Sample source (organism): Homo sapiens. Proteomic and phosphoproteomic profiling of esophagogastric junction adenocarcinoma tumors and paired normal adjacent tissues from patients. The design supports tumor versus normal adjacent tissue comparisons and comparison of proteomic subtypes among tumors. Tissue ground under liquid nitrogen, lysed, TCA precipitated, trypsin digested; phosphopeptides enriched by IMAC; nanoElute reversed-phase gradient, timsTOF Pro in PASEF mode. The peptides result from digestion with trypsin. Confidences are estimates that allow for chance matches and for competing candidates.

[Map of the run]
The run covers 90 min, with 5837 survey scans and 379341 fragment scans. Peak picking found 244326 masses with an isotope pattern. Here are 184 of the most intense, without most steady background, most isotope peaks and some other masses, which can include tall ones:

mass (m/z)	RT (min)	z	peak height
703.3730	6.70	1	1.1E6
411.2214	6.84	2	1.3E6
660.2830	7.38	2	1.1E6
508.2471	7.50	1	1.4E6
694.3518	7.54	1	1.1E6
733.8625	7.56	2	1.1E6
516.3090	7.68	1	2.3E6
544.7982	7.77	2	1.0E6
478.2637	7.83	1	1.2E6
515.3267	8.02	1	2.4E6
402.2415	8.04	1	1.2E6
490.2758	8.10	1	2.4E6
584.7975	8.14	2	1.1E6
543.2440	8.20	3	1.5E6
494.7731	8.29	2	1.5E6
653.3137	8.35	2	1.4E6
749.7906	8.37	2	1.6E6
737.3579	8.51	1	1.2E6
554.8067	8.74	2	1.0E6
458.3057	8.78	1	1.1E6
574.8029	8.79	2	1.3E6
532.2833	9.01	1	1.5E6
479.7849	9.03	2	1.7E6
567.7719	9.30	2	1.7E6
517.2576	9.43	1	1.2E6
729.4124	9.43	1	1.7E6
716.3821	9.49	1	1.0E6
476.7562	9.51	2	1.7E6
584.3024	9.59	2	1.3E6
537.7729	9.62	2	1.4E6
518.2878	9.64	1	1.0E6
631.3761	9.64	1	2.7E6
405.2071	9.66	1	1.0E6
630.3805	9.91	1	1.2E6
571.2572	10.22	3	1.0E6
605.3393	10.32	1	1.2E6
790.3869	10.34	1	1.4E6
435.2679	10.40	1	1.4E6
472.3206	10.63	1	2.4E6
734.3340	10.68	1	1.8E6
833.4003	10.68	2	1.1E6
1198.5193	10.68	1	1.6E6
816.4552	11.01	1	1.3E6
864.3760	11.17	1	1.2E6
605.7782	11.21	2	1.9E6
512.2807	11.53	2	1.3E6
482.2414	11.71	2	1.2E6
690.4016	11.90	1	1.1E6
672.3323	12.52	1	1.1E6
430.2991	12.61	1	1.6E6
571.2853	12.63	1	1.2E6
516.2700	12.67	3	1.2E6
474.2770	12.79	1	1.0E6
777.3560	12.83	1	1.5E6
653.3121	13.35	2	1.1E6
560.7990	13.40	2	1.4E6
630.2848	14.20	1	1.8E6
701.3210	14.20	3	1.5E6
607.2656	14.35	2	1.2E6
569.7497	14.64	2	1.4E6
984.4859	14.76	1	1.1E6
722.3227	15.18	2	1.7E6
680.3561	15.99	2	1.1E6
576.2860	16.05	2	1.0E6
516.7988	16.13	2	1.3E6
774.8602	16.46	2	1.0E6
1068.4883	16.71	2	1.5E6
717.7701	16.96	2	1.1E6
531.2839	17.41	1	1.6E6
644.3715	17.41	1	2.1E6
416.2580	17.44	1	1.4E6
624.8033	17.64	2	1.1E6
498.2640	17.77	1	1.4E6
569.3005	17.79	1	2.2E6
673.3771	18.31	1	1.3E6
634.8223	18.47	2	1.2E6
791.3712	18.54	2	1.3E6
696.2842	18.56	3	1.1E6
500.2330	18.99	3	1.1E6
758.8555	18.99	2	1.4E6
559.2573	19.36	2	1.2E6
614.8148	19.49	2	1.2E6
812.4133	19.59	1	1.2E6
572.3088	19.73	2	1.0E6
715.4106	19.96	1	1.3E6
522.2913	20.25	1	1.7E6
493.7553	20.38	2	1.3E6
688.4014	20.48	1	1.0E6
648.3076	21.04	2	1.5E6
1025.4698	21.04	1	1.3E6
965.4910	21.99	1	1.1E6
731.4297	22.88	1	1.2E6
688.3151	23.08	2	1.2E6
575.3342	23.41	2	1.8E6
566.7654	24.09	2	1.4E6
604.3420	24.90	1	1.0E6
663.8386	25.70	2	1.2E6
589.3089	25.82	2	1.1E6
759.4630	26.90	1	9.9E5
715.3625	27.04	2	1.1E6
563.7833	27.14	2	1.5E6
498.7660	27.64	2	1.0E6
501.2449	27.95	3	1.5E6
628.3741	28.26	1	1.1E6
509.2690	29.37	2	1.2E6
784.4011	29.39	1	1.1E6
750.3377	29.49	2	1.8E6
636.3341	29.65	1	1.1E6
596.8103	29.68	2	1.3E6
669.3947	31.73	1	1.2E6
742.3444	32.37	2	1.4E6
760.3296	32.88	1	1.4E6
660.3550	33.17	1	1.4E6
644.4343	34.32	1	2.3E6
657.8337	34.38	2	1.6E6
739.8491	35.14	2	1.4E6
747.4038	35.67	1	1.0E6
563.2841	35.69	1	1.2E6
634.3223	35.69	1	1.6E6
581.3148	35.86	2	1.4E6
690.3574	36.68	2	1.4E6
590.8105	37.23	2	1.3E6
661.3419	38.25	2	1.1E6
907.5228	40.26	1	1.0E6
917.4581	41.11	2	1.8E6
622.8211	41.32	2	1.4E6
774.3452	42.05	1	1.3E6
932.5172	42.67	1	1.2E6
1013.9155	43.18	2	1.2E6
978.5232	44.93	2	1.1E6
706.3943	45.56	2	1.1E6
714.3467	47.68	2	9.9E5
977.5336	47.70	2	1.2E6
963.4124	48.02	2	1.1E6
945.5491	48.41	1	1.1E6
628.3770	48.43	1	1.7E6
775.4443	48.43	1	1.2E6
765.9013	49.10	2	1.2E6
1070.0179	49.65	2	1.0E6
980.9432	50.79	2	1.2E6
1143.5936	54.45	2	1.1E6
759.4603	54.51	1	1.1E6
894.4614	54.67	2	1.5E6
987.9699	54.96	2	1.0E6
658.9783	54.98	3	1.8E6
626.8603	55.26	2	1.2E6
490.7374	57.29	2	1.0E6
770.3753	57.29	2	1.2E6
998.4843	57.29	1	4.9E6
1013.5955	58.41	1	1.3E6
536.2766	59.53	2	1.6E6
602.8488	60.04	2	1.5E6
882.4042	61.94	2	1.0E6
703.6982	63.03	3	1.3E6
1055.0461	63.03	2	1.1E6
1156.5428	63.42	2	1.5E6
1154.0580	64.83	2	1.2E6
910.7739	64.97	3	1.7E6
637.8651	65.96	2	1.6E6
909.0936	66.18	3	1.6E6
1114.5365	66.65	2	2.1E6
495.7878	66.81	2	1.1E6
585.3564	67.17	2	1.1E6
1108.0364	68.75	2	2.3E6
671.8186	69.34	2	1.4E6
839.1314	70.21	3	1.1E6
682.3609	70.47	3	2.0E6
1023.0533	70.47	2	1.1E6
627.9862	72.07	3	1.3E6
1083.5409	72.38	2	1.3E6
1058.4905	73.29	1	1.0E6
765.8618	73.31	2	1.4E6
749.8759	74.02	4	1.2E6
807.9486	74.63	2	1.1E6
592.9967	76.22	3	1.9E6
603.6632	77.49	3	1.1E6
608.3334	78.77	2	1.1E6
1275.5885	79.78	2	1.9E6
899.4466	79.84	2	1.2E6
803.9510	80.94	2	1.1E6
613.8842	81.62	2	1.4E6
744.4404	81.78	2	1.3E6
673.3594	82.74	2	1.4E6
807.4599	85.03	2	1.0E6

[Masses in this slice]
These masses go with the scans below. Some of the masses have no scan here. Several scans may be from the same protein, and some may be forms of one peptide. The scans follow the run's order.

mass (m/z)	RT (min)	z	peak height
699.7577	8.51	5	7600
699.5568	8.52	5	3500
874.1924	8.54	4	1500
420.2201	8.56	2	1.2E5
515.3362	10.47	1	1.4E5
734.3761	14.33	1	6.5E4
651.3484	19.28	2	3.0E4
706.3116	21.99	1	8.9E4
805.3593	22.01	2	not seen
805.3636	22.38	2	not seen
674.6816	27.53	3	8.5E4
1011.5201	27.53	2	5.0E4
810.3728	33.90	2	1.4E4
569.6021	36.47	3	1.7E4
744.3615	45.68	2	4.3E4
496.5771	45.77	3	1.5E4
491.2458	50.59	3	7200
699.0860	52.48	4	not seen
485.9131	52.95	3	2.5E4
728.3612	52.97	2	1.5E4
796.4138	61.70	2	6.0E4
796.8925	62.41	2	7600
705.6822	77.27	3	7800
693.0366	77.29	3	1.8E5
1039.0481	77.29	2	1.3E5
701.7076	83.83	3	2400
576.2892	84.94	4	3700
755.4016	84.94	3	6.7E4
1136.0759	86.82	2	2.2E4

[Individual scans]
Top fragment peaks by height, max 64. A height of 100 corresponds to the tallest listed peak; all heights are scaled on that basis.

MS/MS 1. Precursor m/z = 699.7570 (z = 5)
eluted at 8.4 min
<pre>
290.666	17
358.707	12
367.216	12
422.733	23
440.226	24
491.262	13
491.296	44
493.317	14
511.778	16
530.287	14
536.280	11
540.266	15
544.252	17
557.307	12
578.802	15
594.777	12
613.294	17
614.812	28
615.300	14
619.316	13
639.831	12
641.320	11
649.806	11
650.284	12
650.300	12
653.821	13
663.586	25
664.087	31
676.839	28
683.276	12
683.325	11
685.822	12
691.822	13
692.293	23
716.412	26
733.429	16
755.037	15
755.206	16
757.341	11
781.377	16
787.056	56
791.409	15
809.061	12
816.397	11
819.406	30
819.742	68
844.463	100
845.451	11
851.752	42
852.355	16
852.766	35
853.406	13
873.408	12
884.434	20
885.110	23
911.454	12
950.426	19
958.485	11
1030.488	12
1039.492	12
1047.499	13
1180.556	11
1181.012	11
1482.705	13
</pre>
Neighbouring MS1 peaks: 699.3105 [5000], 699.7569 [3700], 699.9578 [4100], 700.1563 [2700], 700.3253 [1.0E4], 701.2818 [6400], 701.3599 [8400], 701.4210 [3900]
Candidate peptides:
1. KPPPAPQQPPPPPAPHPQQHPQQHPQNQAHGK with an M+1 precursor, 0.35
2. KPPPAPQQPPPPPAPHPQQHPQQ(+0.98)HPQNQAHGK, 0.15
3. KPPPAPQQPPPPPAPHPQQHPQ(+0.98)QHPQNQAHGK, 0.15
4. KPPPAPQQPPPPPAPHPQQHPQQHPQN(+0.98)QAHGK, 0.05
Source protein: Cytoskeleton-associated protein 4 (CKAP4, Q07065), if the peptide is right
Fragment matches for the leading candidate: 440.226: y8++ | 1047.499: y18++ | 787.056: y21+++ | 819.406: y22+++ | 851.752: y23+++ | 491.296: b5+ | 716.412: b7+ | 358.707: b7++ | 844.463: b8+ | 422.733: b8++ | 873.408: y15-NH3++ | 491.262: int. PPAPQ | 557.307: int. PPPPPA | 619.316: int. PPAPQQ | 819.742: y22+++ 13C

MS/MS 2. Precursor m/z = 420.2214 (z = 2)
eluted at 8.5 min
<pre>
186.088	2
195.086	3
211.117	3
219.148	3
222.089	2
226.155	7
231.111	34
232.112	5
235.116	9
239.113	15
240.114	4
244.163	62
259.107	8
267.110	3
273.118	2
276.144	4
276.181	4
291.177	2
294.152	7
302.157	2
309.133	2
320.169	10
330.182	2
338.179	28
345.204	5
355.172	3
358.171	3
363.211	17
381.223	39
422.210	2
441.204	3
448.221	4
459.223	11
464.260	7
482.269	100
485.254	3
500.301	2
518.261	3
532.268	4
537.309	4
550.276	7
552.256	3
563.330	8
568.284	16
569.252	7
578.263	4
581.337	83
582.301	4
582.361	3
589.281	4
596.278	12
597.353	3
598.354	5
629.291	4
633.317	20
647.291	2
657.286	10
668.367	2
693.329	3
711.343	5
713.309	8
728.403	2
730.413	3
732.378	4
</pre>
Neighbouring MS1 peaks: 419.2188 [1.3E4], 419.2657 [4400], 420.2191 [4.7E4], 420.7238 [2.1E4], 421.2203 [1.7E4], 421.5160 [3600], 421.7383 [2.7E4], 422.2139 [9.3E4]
Candidate peptides:
1. (-18.01)-EFVTHPK, 0.90
Source protein: Cytosol aminopeptidase (LAP3, P28838)
Fragment matches: 244.163: y2+ | 381.223: y3+ | 482.269: y4+ | 581.337: y5+ | 291.177: y5++ | 728.403: y6+ | 259.107: b2+ | 358.171: b3+ | 459.223: b4+ | 596.278: b5+ | 693.329: b6+ | 226.155: y2-H2O+ | 363.211: y3-H2O+ | 464.260: y4-H2O+ | 563.330: y5-H2O+ | 441.204: b4-H2O+ | 578.263: b5-H2O+ | 231.111: a2+ | 330.182: a3+ | 568.284: a5+ | 211.117: int. TH-CO | 235.116: int. HP | 239.113: int. TH | 320.169: int. VTH-H2O | 338.179: int. VTH | 232.112: a2+ 13C | 240.114: int. TH 13C

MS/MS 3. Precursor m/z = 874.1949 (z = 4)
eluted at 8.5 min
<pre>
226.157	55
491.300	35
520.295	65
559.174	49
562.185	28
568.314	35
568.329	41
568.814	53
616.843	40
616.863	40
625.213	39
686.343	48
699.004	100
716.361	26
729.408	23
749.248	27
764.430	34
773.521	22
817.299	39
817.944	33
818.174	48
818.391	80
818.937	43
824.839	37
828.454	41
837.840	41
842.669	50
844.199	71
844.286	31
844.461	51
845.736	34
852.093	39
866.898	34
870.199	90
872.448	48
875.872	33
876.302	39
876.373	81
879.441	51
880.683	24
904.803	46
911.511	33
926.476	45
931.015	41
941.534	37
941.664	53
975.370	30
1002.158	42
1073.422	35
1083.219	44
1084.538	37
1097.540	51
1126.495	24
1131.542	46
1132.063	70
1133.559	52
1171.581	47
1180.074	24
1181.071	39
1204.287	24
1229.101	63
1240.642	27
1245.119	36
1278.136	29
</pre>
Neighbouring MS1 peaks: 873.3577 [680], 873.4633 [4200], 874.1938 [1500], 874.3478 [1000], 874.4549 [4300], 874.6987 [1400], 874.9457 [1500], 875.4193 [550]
Candidate peptides:
1. KPPPAPQQPPPPPAPHPQQHPQQHPQNQAHGK, 0.90
Source protein: Cytoskeleton-associated protein 4 (CKAP4, Q07065)
Fragment matches: 879.441: y8+ | 1131.542: y20++ | 1180.074: y21++ | 226.157: b2+ | 491.300: b5+ | 844.461: b8+ | 941.534: b9+ | 568.314: b11++ | 616.843: b12++ | 817.944: b16++ | 872.448: b24+++ | 904.803: b25+++ | 1097.540: b30+++ | 1171.581: y21-NH3++

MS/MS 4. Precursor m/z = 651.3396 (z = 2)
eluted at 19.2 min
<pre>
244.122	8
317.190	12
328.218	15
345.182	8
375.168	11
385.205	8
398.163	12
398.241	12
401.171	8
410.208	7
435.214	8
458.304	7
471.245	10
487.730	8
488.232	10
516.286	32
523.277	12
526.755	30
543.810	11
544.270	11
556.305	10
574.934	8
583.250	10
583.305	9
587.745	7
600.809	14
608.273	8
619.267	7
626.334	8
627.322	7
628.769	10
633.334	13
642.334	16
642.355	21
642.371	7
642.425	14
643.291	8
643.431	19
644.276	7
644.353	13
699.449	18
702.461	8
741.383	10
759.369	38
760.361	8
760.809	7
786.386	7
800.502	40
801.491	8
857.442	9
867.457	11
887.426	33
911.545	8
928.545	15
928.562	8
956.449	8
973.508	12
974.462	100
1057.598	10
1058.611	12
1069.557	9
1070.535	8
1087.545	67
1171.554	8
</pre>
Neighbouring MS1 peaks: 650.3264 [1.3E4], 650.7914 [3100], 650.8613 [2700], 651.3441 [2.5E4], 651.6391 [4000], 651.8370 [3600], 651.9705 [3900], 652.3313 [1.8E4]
Candidate peptides:
1. TLLSQDQAQAAR, 0.99
Source protein: Cytoskeleton-associated protein 4 (CKAP4, Q07065)
Fragment matches: 317.190: y3+ | 516.286: y5+ | 644.353: y6+ | 759.369: y7+ | 887.426: y8+ | 974.462: y9+ | 487.730: y9++ | 1087.545: y10+ | 544.270: y10++ | 600.809: y11++ | 328.218: b3+ | 786.386: b7+ | 857.442: b8+ | 627.322: y6-NH3+ | 435.214: y8-H2O++ | 956.449: y9-H2O+ | 1069.557: y10-H2O+ | 1070.535: y10-NH3+ | 642.334: prec-H2O++

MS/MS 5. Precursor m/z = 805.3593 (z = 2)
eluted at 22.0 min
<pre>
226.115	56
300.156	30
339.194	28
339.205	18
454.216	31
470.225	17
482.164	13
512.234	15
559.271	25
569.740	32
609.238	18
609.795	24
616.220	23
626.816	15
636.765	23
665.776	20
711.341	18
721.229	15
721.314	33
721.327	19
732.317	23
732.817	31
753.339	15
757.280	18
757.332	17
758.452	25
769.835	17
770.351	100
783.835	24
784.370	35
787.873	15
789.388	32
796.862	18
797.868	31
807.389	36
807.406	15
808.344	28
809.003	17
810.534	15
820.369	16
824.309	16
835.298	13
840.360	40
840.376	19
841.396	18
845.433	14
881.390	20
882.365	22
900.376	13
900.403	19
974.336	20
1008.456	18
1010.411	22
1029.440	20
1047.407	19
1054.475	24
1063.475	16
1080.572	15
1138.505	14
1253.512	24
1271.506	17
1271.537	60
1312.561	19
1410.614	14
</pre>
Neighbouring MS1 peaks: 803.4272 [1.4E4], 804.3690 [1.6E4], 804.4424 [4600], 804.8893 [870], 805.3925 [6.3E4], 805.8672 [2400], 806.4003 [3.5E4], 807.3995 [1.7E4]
Candidate peptides:
1. (+26.02)-AAGIDEQENWHEGK, 0.40
Source protein: Cytosol aminopeptidase (LAP3, P28838), if the peptide is right
Fragment matches: 770.351: y6+ | 1271.537: y10+ | 721.327: y12++ | 339.205: b4+ | 711.341: b7+ | 840.376: b8+ | 732.317: b13++ | 753.339: y6-NH3+ | 881.390: y7-H2O+ | 882.365: y7-NH3+ | 1138.505: y9-H2O+ | 1253.512: y10-H2O+ | 796.862: prec-NH3++ | 732.817: b13++ 13C

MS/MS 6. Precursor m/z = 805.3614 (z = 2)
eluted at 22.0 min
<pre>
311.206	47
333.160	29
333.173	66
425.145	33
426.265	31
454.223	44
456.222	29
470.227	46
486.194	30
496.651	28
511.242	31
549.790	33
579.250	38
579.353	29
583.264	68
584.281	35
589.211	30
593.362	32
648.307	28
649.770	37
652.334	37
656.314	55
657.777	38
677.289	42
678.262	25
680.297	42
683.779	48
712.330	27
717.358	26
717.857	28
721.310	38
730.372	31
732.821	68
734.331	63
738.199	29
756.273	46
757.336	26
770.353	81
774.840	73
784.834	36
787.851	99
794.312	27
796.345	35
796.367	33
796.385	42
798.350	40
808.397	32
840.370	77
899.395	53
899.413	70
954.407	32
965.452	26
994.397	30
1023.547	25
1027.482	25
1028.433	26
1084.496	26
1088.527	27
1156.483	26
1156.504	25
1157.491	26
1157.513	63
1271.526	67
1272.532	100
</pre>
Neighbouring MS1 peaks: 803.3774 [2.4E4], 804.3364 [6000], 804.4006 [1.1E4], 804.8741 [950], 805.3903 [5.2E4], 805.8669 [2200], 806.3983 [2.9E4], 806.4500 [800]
Candidate peptides:
1. (+26.02)-AAGIDEQENWHEGK, 0.80
Source protein: Cytosol aminopeptidase (LAP3, P28838), if the peptide is right
Fragment matches: 333.173: y3+ | 470.227: y4+ | 656.314: y5+ | 770.353: y6+ | 899.395: y7+ | 1156.504: y9+ | 1271.526: y10+ | 721.310: y12++ | 454.223: b5+ | 583.264: b6+ | 840.370: b8+ | 954.407: b9+ | 796.367: prec-H2O++ | 1272.532: y10+ 13C

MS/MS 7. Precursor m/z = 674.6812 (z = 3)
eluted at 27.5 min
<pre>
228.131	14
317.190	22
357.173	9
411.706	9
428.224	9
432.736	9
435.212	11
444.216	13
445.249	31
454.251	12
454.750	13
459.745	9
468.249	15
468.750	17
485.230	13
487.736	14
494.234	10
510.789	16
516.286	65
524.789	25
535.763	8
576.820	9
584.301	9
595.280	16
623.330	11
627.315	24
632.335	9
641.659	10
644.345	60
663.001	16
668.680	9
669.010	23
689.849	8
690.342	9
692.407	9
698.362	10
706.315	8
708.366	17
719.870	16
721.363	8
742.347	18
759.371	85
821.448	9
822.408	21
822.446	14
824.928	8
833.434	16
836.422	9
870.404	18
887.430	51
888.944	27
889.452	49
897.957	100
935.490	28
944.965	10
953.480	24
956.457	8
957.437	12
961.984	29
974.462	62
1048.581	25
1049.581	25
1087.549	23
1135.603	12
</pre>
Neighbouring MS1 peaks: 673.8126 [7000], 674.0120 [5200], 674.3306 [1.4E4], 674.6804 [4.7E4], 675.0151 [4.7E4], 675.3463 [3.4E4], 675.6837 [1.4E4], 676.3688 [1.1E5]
Relative to scan 4, this peptide measures about 720.36 Da heavier. Shared peaks include scan 4's y3+, y5+, y6+, y7+, y8+, y9+, y9++ and y10+. Moved by the same mass: that scan's b3+ to 1048.581 (b9+ here).
Candidate peptides:
1. VQEQVHTLLSQDQAQAAR, 0.99
Source protein: Cytoskeleton-associated protein 4 (CKAP4, Q07065)
Fragment matches: 317.190: y3+ | 445.249: y4+ | 516.286: y5+ | 644.345: y6+ | 759.371: y7+ | 887.430: y8+ | 444.216: y8++ | 974.462: y9+ | 487.736: y9++ | 1087.549: y10+ | 719.870: y13++ | 833.434: y15++ | 897.957: y16++ | 961.984: y17++ | 641.659: y17+++ | 228.131: b2+ | 357.173: b3+ | 485.230: b4+ | 584.301: b5+ | 721.363: b6+ | 822.408: b7+ | 411.706: b7++ | 935.490: b8+ | 468.249: b8++ | 1048.581: b9+ | 524.789: b9++ | 1135.603: b10+ | 632.335: b11++ | 689.849: b12++ | 888.944: b16++ | 428.224: y4-NH3+ | 627.315: y6-NH3+ | 742.347: y7-NH3+ | 870.404: y8-NH3+ | 435.212: y8-H2O++ | 956.457: y9-H2O+ | 957.437: y9-NH3+ | 535.763: y10-NH3++ | 824.928: y15-NH3++ | 953.480: y17-NH3++ | 623.330: b11-H2O++ | 668.680: prec-H2O+++ | 669.010: prec-NH3+++ | 494.234: int. EQVH | 468.750: b8++ 13C | 889.452: b16++ 13C | 1049.581: b9+ 13C

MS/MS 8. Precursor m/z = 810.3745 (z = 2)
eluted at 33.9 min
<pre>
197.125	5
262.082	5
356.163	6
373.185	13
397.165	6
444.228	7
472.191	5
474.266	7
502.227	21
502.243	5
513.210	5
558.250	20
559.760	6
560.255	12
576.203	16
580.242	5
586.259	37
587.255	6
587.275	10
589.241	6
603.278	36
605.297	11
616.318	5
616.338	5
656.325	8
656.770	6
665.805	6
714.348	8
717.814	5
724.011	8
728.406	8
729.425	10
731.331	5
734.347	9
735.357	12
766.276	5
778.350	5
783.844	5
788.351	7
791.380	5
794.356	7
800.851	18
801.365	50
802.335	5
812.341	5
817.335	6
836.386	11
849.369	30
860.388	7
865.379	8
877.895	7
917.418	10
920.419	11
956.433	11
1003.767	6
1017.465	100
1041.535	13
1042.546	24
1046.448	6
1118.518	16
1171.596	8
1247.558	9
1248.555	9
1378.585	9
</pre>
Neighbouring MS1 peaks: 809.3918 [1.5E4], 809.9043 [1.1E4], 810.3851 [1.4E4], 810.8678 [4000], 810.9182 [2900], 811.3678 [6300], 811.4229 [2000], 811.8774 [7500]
Candidate peptides:
1. QLMETPAN(+0.98)EMTPTR, 0.99
Source protein: Cytosol aminopeptidase (LAP3, P28838)
Fragment matches: 474.266: y4+ | 605.297: y5+ | 734.347: y6+ | 849.369: y7+ | 920.419: y8+ | 1017.465: y9+ | 1118.518: y10+ | 559.760: y10++ | 1247.558: y11+ | 1378.585: y12+ | 373.185: b3+ | 502.227: b4+ | 603.278: b5+ | 356.163: b3-NH3+ | 586.259: b5-NH3+ | 801.365: prec-H2O++ | 1248.555: y11+ 13C

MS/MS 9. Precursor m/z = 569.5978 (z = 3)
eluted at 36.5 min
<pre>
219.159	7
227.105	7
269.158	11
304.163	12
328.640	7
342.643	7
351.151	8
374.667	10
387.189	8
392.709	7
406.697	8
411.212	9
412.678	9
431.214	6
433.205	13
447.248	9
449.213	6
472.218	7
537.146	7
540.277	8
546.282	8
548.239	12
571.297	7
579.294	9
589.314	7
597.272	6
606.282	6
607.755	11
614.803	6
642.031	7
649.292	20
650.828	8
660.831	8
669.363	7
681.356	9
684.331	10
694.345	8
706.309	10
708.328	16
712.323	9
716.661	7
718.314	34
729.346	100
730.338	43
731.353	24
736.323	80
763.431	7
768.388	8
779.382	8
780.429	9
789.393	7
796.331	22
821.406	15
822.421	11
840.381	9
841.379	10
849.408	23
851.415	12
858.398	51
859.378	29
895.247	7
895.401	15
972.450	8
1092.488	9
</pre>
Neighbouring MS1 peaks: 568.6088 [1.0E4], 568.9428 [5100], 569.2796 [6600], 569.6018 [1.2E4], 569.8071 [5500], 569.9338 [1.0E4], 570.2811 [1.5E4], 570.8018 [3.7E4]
Candidate peptides:
1. ERDFTSLENT(-18.01)VEER, 0.75
2. ERDFTSLENTVE(-18.01)ER, 0.10
Too few site-determining ions to place the modification firmly.
Source protein: Cytoskeleton-associated protein 4 (CKAP4, Q07065)
Fragment matches for the leading candidate: 304.163: y2+ | 433.205: y3+ | 729.346: y6+ | 858.398: y7+ | 789.393: y13++ | 548.239: b4+ | 649.292: b5+ | 736.323: b6+ | 849.408: b7+ | 1092.488: b9+ | 712.323: y6-NH3+ | 840.381: y7-H2O+ | 841.379: y7-NH3+ | 718.314: b6-H2O+ | 708.328: a6+ | 431.214: int. TSLE

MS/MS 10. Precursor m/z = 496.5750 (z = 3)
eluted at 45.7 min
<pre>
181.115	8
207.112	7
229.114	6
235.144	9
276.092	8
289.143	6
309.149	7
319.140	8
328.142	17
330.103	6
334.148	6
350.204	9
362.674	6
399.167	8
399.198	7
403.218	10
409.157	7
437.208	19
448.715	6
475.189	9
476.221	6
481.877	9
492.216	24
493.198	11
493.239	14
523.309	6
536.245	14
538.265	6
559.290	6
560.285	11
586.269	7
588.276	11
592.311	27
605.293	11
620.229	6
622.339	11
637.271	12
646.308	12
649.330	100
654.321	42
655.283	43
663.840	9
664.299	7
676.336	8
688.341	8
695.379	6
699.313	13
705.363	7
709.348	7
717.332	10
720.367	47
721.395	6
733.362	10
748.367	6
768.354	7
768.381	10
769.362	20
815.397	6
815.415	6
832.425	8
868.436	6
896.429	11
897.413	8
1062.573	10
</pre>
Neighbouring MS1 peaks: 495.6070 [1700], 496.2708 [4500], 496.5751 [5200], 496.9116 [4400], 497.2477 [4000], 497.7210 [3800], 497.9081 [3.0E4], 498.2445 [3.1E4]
Candidate peptides:
1. W(+31.99)AHLDIAGVMTNK, 0.35
Source protein: Cytosol aminopeptidase (LAP3, P28838), if the peptide is right
Fragment matches: 493.239: y4+ | 592.311: y5+ | 649.330: y6+ | 720.367: y7+ | 655.283: b5+ | 328.142: b5++ | 768.354: b6+ | 896.429: b8+ | 448.715: b8++ | 476.221: y4-NH3+ | 409.157: b3-H2O+ | 637.271: b5-H2O+ | 319.140: b5-H2O++ | 605.293: b11-H2O++ | 437.208: int. AHLD

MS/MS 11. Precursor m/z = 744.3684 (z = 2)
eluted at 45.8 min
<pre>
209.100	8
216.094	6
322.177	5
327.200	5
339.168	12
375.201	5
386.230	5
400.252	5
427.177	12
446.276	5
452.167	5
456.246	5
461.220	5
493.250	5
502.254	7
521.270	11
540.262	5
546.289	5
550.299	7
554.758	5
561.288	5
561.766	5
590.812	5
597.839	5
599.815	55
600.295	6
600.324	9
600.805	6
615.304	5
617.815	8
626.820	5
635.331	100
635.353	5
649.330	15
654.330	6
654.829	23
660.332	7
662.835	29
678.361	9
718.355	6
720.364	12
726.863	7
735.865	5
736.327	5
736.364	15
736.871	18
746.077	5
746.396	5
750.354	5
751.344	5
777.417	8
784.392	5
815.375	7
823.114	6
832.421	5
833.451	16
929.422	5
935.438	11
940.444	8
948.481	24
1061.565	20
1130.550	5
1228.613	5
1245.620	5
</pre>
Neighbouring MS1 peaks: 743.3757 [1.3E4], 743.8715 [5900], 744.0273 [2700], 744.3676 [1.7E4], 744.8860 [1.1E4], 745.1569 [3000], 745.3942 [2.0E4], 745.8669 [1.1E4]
Candidate peptides:
1. W(+31.99)AHLDIAGVMTNK, 0.90
Source protein: Cytosol aminopeptidase (LAP3, P28838)
Fragment matches: 493.250: y4+ | 649.330: y6+ | 720.364: y7+ | 833.451: y8+ | 948.481: y9+ | 1061.565: y10+ | 599.815: y11++ | 635.331: y12++ | 427.177: b3+ | 540.262: b4+ | 590.812: y11-H2O++ | 626.820: y12-NH3++ | 750.354: b6-H2O+ | 554.758: b10-H2O++ | 735.865: prec-NH3++

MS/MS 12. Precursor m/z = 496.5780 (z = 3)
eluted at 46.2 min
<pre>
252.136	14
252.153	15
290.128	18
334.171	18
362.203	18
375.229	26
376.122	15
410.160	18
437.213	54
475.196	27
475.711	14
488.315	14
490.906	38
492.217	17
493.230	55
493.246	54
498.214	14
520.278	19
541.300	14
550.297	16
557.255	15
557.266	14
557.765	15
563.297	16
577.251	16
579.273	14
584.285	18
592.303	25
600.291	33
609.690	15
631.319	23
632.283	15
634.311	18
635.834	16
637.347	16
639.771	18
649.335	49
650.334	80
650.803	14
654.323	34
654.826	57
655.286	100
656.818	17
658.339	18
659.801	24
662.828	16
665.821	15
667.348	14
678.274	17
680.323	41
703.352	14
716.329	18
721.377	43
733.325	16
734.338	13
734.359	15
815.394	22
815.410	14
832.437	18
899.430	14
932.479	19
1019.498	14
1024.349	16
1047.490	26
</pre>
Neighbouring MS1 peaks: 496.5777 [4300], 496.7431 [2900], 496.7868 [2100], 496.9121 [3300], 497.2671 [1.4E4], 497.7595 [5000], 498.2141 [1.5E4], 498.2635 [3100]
Candidate peptides:
1. W(+31.99)AHLDIAGVMTNK, 0.35
Source protein: Cytosol aminopeptidase (LAP3, P28838), if the peptide is right
Fragment matches: 362.203: y3+ | 493.246: y4+ | 649.335: y6+ | 655.286: b5+ | 631.319: y6-H2O+ | 703.352: y7-NH3+ | 490.906: prec-NH3+++ | 437.213: int. AHLD

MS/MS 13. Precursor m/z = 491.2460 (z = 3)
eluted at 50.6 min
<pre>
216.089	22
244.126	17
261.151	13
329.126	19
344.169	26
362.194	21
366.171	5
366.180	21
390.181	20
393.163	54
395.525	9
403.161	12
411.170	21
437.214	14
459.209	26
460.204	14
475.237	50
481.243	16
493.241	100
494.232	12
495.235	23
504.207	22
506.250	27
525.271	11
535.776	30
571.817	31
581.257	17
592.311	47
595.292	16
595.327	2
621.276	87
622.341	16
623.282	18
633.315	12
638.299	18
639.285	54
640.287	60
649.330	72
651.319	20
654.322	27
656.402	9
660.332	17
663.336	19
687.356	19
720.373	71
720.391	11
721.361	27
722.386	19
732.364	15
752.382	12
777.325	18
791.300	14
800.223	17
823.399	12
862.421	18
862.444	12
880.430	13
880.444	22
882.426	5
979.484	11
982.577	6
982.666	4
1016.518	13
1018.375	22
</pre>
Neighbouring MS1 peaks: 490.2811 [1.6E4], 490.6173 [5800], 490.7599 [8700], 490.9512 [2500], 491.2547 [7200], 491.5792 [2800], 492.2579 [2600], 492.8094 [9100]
Compared with scan 11, the neutral mass is about 16.01 Da lighter. The peaks in common include that scan's y4+, y6+ and y7+. Moved by the same mass: that scan's b3+ to 411.170.
Candidate peptides:
1. W(+15.99)AHLDIAGVMTNK, 0.70
Source protein: Cytosol aminopeptidase (LAP3, P28838), if the peptide is right
Fragment matches: 261.151: y2+ | 493.241: y4+ | 592.311: y5+ | 649.330: y6+ | 720.373: y7+ | 411.170: b3+ | 639.285: b5+ | 752.382: b6+ | 823.399: b7+ | 880.430: b8+ | 979.484: b9+ | 244.126: y2-NH3+ | 475.237: y4-H2O+ | 393.163: b3-H2O+ | 506.250: b4-H2O+ | 621.276: b5-H2O+ | 862.421: b8-H2O+ | 481.243: b9-H2O++ | 654.322: b12-H2O++ | 437.214: int. AHLD

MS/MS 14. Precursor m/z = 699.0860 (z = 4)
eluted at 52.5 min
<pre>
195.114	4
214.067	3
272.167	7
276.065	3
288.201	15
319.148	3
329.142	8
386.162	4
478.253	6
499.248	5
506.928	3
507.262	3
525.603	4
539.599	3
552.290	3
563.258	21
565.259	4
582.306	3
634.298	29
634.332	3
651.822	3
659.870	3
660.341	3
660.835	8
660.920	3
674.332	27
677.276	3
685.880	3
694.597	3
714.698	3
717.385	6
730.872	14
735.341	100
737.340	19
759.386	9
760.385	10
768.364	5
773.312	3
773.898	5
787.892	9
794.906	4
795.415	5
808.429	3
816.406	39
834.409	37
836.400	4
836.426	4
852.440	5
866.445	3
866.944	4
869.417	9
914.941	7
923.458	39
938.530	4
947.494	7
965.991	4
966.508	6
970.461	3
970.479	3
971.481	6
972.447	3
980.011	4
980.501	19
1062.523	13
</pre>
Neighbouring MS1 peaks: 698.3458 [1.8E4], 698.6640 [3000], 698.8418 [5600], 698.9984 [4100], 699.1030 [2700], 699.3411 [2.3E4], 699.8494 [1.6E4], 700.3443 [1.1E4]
Candidate peptides: no reliable match
Some peaks fit a peptide that may have been co-isolated: C(+57.02)PKPVIAAVHGGC(+57.02)IGGGVDLVTAC(+57.02)DIR, charge 4, m/z 698.86; its peaks: 288.201: y2+ | 563.258: y4+ | 582.306: b5+ | 634.298: y5+ | 735.341: y6+ | 834.409: y7+ | 947.494: y8+ | 1062.523: y9+

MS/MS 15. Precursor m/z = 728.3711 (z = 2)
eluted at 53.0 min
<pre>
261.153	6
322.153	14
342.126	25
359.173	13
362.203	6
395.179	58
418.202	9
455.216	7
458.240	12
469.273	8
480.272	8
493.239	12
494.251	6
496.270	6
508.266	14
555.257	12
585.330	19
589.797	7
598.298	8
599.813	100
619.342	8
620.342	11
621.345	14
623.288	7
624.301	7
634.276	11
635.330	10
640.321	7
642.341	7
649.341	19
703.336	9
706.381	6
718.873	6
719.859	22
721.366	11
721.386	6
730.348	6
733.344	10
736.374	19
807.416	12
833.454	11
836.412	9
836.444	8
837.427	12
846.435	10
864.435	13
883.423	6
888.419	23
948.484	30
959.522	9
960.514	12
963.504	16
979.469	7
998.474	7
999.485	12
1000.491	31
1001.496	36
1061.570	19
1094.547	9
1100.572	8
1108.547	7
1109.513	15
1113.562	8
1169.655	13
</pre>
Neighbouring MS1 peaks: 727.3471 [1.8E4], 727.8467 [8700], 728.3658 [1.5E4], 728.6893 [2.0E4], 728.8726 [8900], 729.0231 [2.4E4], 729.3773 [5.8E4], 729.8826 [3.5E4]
Against scan 11, this peptide measures about 31.99 Da lighter. The peaks in common include that scan's y4+, y6+, y8+, y9+, y10+, y11++ and y12++. Shifted by that mass: that scan's b3+ to 395.179, b4+ to 508.266.
Candidate peptides:
1. WAHLDIAGVMTNK, 0.99
Source protein: Cytosol aminopeptidase (LAP3, P28838)
Fragment matches: 261.153: y2+ | 362.203: y3+ | 493.239: y4+ | 649.341: y6+ | 833.454: y8+ | 948.484: y9+ | 1061.570: y10+ | 599.813: y11++ | 635.330: y12++ | 395.179: b3+ | 508.266: b4+ | 623.288: b5+ | 736.374: b6+ | 807.416: b7+ | 864.435: b8+ | 963.504: b9+ | 1094.547: b10+ | 598.298: b11++ | 703.336: y7-NH3+ | 846.435: b8-H2O+ | 480.272: a4+ | 836.444: a8+ | 719.859: prec-NH3++ | 359.173: int. AGVM

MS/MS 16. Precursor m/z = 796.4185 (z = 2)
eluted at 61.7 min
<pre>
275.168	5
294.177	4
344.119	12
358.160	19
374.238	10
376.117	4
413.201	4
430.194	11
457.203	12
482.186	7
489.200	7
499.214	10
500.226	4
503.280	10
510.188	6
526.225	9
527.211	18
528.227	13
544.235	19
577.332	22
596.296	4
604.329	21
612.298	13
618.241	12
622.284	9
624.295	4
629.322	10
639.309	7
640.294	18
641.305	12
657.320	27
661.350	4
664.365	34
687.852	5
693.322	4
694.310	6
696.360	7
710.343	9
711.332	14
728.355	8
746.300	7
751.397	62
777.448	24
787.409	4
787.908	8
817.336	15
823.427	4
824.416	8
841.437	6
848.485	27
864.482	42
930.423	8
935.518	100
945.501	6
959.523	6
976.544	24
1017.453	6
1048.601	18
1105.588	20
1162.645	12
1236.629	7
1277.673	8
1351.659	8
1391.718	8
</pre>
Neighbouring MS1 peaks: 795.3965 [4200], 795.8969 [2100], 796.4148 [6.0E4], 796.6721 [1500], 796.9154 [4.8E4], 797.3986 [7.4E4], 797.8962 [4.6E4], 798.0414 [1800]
Candidate peptides:
1. SINDNIAIFTEVQK, 0.99
Source protein: Cytoskeleton-associated protein 4 (CKAP4, Q07065)
Fragment matches: 275.168: y2+ | 374.238: y3+ | 503.280: y4+ | 604.329: y5+ | 751.397: y6+ | 864.482: y7+ | 935.518: y8+ | 1048.601: y9+ | 1162.645: y10+ | 1277.673: y11+ | 1391.718: y12+ | 696.360: y12++ | 430.194: b4+ | 544.235: b5+ | 657.320: b6+ | 728.355: b7+ | 841.437: b8+ | 687.852: y12-NH3++ | 526.225: b5-H2O+ | 527.211: b5-NH3+ | 639.309: b6-H2O+ | 640.294: b6-NH3+ | 710.343: b7-H2O+ | 711.332: b7-NH3+ | 823.427: b8-H2O+ | 824.416: b8-NH3+ | 629.322: a6+ | 787.409: prec-H2O++ | 787.908: prec-NH3++ | 344.119: int. NDN | 457.203: int. INDN
Further peaks fit a co-eluting peptide: LEDMEQALSPSVFK, charge 2, m/z 797.39; its peaks: 358.160: b3+ | 489.200: b4+ | 577.332: y5+ | 618.241: b5+ | 664.365: y6+ | 746.300: b6+ | 777.448: y7+ | 817.336: b7+ | 848.485: y8+ | 930.423: b8+ | 976.544: y9+ | 1017.453: b9+ | 1105.588: y10+ | 1236.629: y11+ | 1351.659: y12+

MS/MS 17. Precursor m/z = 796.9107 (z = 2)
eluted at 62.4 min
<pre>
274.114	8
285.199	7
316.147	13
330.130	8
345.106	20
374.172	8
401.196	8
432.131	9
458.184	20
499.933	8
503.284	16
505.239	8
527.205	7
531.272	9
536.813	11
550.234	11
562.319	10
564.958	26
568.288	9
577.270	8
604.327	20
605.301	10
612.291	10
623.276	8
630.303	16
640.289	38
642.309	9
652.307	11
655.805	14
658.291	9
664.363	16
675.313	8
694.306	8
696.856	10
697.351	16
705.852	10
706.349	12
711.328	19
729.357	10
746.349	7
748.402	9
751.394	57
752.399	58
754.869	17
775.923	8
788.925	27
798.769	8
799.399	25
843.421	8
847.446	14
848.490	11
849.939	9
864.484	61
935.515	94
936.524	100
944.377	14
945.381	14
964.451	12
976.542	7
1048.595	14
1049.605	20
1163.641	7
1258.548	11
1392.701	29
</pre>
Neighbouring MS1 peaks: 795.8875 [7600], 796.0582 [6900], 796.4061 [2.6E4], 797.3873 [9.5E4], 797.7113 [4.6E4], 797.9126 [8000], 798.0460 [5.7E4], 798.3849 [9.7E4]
Against scan 16, the neutral mass is about 0.98 Da heavier. Shared peaks include that scan's y4+, y5+, y6+, y7+, y8+ and y9+. Shifted by that mass, divided by the ion's charge: scan 16's y12+ to 1392.701, y12++ to 696.856.
Candidate peptides:
1. SIN(+0.98)DNIAIFTEVQK, 0.65
2. SINDN(+0.98)IAIFTEVQK, 0.35
Too few site-determining ions to place the modification firmly.
Source protein: Cytoskeleton-associated protein 4 (CKAP4, Q07065)
Fragment matches for the leading candidate: 503.284: y4+ | 604.327: y5+ | 751.394: y6+ | 864.484: y7+ | 935.515: y8+ | 1048.595: y9+ | 1392.701: y12+ | 696.856: y12++ | 316.147: b3+ | 847.446: y7-NH3+ | 527.205: b5-H2O+ | 640.289: b6-H2O+ | 711.328: b7-H2O+ | 458.184: int. IN(+0.98)DN | 936.524: y8+ 13C

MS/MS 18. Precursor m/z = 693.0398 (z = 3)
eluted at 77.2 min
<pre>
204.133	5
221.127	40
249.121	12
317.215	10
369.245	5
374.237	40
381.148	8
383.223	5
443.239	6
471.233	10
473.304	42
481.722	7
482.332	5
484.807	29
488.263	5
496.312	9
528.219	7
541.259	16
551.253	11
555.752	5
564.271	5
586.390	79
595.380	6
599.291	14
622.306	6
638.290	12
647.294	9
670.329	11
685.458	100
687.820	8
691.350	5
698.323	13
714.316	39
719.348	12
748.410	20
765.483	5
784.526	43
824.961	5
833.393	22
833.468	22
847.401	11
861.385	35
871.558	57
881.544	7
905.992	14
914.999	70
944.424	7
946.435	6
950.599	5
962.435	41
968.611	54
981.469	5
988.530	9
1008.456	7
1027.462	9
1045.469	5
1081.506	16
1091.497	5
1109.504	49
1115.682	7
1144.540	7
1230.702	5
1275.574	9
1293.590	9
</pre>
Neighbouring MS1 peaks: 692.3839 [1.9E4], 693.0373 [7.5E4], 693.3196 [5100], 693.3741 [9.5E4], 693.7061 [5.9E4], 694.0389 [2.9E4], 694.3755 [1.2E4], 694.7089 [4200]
Candidate peptides:
1. TFYGLHQDFPSVVLVGLGK, 0.99
Source protein: Cytosol aminopeptidase (LAP3, P28838)
Fragment matches: 204.133: y2+ | 317.215: y3+ | 374.237: y4+ | 473.304: y5+ | 586.390: y6+ | 685.458: y7+ | 784.526: y8+ | 871.558: y9+ | 968.611: y10+ | 484.807: y10++ | 1115.682: y11+ | 1230.702: y12+ | 748.410: y14++ | 833.468: y16++ | 914.999: y17++ | 988.530: y18++ | 249.121: b2+ | 719.348: b6+ | 847.401: b7+ | 962.435: b8+ | 481.722: b8++ | 1109.504: b9+ | 1293.590: b11+ | 647.294: b11++ | 950.599: y10-H2O+ | 824.961: y16-NH3++ | 905.992: y17-H2O++ | 564.271: b5-H2O+ | 944.424: b8-H2O+ | 1091.497: b9-H2O+ | 1275.574: b11-H2O+ | 638.290: b11-H2O++ | 687.820: b12-H2O++ | 221.127: a2+ | 691.350: a6+ | 1081.506: a9+ | 369.245: int. VLVG | 381.148: int. HQD | 471.233: int. YGLH | 496.312: int. PSVVL | 528.219: int. HQDF | 595.380: int. PSVVLV

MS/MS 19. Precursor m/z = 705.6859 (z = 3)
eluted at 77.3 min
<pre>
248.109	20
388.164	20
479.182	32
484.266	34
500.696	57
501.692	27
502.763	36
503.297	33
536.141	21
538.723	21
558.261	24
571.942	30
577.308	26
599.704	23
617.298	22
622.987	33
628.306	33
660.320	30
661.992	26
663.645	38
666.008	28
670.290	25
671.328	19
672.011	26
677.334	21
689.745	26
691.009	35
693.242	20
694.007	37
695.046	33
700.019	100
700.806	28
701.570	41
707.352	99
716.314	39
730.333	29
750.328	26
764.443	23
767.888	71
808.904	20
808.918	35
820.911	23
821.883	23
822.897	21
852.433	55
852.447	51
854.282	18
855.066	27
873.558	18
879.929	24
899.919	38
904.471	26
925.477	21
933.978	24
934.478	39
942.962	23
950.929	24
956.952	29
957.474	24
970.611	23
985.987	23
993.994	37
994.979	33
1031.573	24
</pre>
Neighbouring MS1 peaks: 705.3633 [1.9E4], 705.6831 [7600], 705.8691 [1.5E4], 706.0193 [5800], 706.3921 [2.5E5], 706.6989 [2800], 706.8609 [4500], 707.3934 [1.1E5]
Candidate peptides:
1. TFYGLHQDFPSVVLVGLGK with a calcium ion in place of two protons (+37.947 Da); the site is not settled, 0.40
Source protein: Cytosol aminopeptidase (LAP3, P28838), if the peptide is right
Fragment matches: 852.447: y16++ | 933.978: y17++ | 622.987: y17+++ | 672.011: y18+++ | 500.696: b8++ | 821.883: b14++ | 899.919: b16++ | 700.019: prec-NH3+++ | 934.478: y17++ 13C

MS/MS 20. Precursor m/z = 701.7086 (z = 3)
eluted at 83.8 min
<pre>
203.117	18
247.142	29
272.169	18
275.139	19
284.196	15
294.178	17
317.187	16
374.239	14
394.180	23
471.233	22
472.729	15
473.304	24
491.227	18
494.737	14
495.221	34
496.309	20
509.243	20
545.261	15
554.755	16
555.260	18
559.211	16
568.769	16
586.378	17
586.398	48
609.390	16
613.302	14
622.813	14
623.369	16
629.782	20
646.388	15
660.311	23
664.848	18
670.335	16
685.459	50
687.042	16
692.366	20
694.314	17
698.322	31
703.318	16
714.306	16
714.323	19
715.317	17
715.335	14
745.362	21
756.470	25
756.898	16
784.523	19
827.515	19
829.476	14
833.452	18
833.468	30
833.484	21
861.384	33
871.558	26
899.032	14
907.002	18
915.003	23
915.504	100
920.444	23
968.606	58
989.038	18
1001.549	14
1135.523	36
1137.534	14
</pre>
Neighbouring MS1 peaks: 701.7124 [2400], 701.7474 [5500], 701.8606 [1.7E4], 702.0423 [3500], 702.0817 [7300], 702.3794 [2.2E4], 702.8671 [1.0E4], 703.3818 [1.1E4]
Compared with scan 18, the neutral mass is about 26.01 Da heavier. Recurring here: that scan's y5+, y6+, y7+, y8+, y9+, y10+, y16++ and y17++. Moved by the same mass, divided by the ion's charge: that scan's b6+ to 745.362, b8++ to 494.737, b9+ to 1135.523, b11++ to 660.311.
Candidate peptides:
1. (+26.02)-TFYGLHQDFPSVVLVGLGK, 0.85
Source protein: Cytosol aminopeptidase (LAP3, P28838)
Fragment matches: 374.239: y4+ | 473.304: y5+ | 586.398: y6+ | 685.459: y7+ | 784.523: y8+ | 871.558: y9+ | 968.606: y10+ | 833.468: y16++ | 915.003: y17++ | 275.139: b2+ | 495.221: b4+ | 745.362: b6+ | 494.737: b8++ | 1135.523: b9+ | 660.311: b11++ | 247.142: a2+ | 471.233: int. YGLH | 496.309: int. PSVVL

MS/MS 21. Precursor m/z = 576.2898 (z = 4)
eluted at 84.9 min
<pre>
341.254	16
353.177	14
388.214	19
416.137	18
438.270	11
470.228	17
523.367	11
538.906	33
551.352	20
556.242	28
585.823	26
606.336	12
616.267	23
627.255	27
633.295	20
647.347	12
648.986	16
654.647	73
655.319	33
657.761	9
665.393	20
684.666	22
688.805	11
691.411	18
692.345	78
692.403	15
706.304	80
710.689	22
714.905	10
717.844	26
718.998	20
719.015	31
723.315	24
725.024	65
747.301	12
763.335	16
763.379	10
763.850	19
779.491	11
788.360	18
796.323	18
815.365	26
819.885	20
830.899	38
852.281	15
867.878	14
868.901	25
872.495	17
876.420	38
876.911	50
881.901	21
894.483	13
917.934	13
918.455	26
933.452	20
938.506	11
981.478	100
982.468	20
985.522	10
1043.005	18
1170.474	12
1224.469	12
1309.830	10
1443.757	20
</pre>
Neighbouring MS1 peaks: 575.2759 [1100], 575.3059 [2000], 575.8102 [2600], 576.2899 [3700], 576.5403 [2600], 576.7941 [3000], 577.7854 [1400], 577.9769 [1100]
Candidate peptides:
1. LNLPINIIGLAPLC(+57.02)ENMPSGK + a calcium ion in place of two protons (+37.947 Da) (site open), 0.35
Source protein: Cytosol aminopeptidase (LAP3, P28838), if the peptide is right
Fragment matches: 388.214: y4+ | 633.295: y6+ | 1170.474: y10+ | 706.304: y13++ | 876.420: y16++ | 981.478: y18++ | 438.270: b4+ | 551.352: b5+ | 665.393: b6+ | 616.267: y6-NH3+ | 1224.469: y11-NH3+

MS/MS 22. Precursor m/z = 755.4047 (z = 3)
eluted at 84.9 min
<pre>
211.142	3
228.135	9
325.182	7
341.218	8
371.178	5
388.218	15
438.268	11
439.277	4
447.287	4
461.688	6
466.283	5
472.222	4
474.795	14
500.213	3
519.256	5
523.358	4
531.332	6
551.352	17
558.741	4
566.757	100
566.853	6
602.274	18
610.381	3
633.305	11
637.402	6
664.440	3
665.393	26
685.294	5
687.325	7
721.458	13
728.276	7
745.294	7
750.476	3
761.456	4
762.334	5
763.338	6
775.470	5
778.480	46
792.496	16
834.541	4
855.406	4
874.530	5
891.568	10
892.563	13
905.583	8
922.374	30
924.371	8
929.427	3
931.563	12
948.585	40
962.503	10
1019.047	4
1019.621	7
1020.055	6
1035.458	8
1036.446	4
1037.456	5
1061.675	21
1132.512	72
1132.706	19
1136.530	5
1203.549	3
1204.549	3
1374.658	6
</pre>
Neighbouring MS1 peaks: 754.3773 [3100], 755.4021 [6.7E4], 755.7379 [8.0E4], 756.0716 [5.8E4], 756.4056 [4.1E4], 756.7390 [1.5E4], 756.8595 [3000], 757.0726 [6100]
Candidate peptides:
1. LNLPINIIGLAPLC(+57.02)ENMPSGK, 0.99
Source protein: Cytosol aminopeptidase (LAP3, P28838)
Fragment matches: 388.218: y4+ | 519.256: y5+ | 633.305: y6+ | 762.334: y7+ | 922.374: y8+ | 461.688: y8++ | 1035.458: y9+ | 1132.512: y10+ | 566.757: y10++ | 1203.549: y11+ | 602.274: y11++ | 687.325: y13++ | 962.503: y18++ | 1019.047: y19++ | 228.135: b2+ | 341.218: b3+ | 438.268: b4+ | 551.352: b5+ | 665.393: b6+ | 778.480: b7+ | 891.568: b8+ | 948.585: b9+ | 1061.675: b10+ | 1132.706: b11+ | 761.456: b7-NH3+ | 874.530: b8-NH3+ | 931.563: b9-NH3+ | 523.358: a5+ | 637.402: a6+ | 211.142: int. LP | 500.213: int. PLC(+57.02)E | 745.294: int. PLC(+57.02)ENM | 1204.549: y11+ 13C

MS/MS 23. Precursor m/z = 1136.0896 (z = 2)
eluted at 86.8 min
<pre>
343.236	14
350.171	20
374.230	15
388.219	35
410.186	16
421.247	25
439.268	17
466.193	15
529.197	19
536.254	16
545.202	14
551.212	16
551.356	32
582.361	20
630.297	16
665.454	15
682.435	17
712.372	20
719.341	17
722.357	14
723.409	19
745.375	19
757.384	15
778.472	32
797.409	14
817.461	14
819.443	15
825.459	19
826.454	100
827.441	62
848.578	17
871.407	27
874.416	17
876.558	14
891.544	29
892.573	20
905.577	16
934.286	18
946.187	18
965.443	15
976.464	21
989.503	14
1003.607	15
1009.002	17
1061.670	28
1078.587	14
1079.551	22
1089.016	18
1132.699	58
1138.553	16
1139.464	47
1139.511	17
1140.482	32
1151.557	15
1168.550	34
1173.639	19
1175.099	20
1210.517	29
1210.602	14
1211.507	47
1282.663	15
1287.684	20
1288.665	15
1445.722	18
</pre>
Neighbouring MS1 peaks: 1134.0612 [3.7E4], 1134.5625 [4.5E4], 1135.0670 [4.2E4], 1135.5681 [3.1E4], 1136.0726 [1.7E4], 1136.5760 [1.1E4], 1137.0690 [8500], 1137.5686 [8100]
Candidate peptides:
1. LNLPINIIGLAPLC(+47.98)ENM(+15.99)PSGK, 0.30
Source protein: Cytosol aminopeptidase (LAP3, P28838), if the peptide is right
Fragment matches: 388.219: y4+ | 1139.464: y10+ | 1210.517: y11+ | 1079.551: y20++ | 551.356: b5+ | 778.472: b7+ | 1061.670: b10+ | 1132.699: b11+ | 421.247: b4-NH3+

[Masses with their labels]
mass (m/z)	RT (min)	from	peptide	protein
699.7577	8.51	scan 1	KPPPAPQQPPPPPAPHPQQHPQQHPQNQAHGK with an M+1 precursor (only a guess)	CKAP4, if the peptide is right
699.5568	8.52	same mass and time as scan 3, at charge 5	KPPPAPQQPPPPPAPHPQQHPQQHPQNQAHGK	CKAP4
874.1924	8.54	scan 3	KPPPAPQQPPPPPAPHPQQHPQQHPQNQAHGK	CKAP4
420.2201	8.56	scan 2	(-18.01)-EFVTHPK	LAP3
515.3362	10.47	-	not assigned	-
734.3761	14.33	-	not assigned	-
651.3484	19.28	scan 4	TLLSQDQAQAAR	CKAP4
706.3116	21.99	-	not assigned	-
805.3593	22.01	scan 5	(+26.02)-AAGIDEQENWHEGK (only a guess)	LAP3, if the peptide is right
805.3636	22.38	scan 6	(+26.02)-AAGIDEQENWHEGK (uncertain)	LAP3, if the peptide is right
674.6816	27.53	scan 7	VQEQVHTLLSQDQAQAAR	CKAP4
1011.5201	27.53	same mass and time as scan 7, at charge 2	VQEQVHTLLSQDQAQAAR	CKAP4
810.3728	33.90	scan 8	QLMETPAN(+0.98)EMTPTR	LAP3
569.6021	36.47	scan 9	ERDFTSLENT(-18.01)VEER (site uncertain)	CKAP4
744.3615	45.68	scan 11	W(+31.99)AHLDIAGVMTNK	LAP3
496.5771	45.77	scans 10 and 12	W(+31.99)AHLDIAGVMTNK (only a guess)	LAP3, if the peptide is right
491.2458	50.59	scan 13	W(+15.99)AHLDIAGVMTNK (uncertain)	LAP3, if the peptide is right
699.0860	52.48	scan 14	not assigned	-
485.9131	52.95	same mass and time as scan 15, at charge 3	WAHLDIAGVMTNK	LAP3
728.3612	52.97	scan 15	WAHLDIAGVMTNK	LAP3
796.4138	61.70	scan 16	SINDNIAIFTEVQK	CKAP4
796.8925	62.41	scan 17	SIN(+0.98)DNIAIFTEVQK (site uncertain)	CKAP4
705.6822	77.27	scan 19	TFYGLHQDFPSVVLVGLGK + a calcium ion in place of two protons (+37.947 Da) (site open) (only a guess)	LAP3, if the peptide is right
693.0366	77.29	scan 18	TFYGLHQDFPSVVLVGLGK	LAP3
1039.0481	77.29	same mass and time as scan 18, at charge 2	TFYGLHQDFPSVVLVGLGK	LAP3
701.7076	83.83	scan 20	(+26.02)-TFYGLHQDFPSVVLVGLGK	LAP3
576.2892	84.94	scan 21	LNLPINIIGLAPLC(+57.02)ENMPSGK + a calcium ion in place of two protons (+37.947 Da) (site open) (only a guess)	LAP3, if the peptide is right
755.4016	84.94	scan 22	LNLPINIIGLAPLC(+57.02)ENMPSGK	LAP3
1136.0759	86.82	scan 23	LNLPINIIGLAPLC(+47.98)ENM(+15.99)PSGK (only a guess)	LAP3, if the peptide is right

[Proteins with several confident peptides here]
- Scans 2, 8, 11, 15, 18, 20 and 22: 5 peptides of Cytosol aminopeptidase (LAP3, P28838). These scans cover residues 85-103, 201-214, 322-342 and 470-489 of its 519 residues. Scans 5, 6, 10, 12, 13, 19, 21 and 23 may belong here too.
- Scans 3, 4, 7, 9, 16 and 17: 5 peptides of Cytoskeleton-associated protein 4 (CKAP4, Q07065). These scans cover residues 35-66, 227-240, 247-260 and 506-523 of its 602 residues. Scan 1 may belong here too.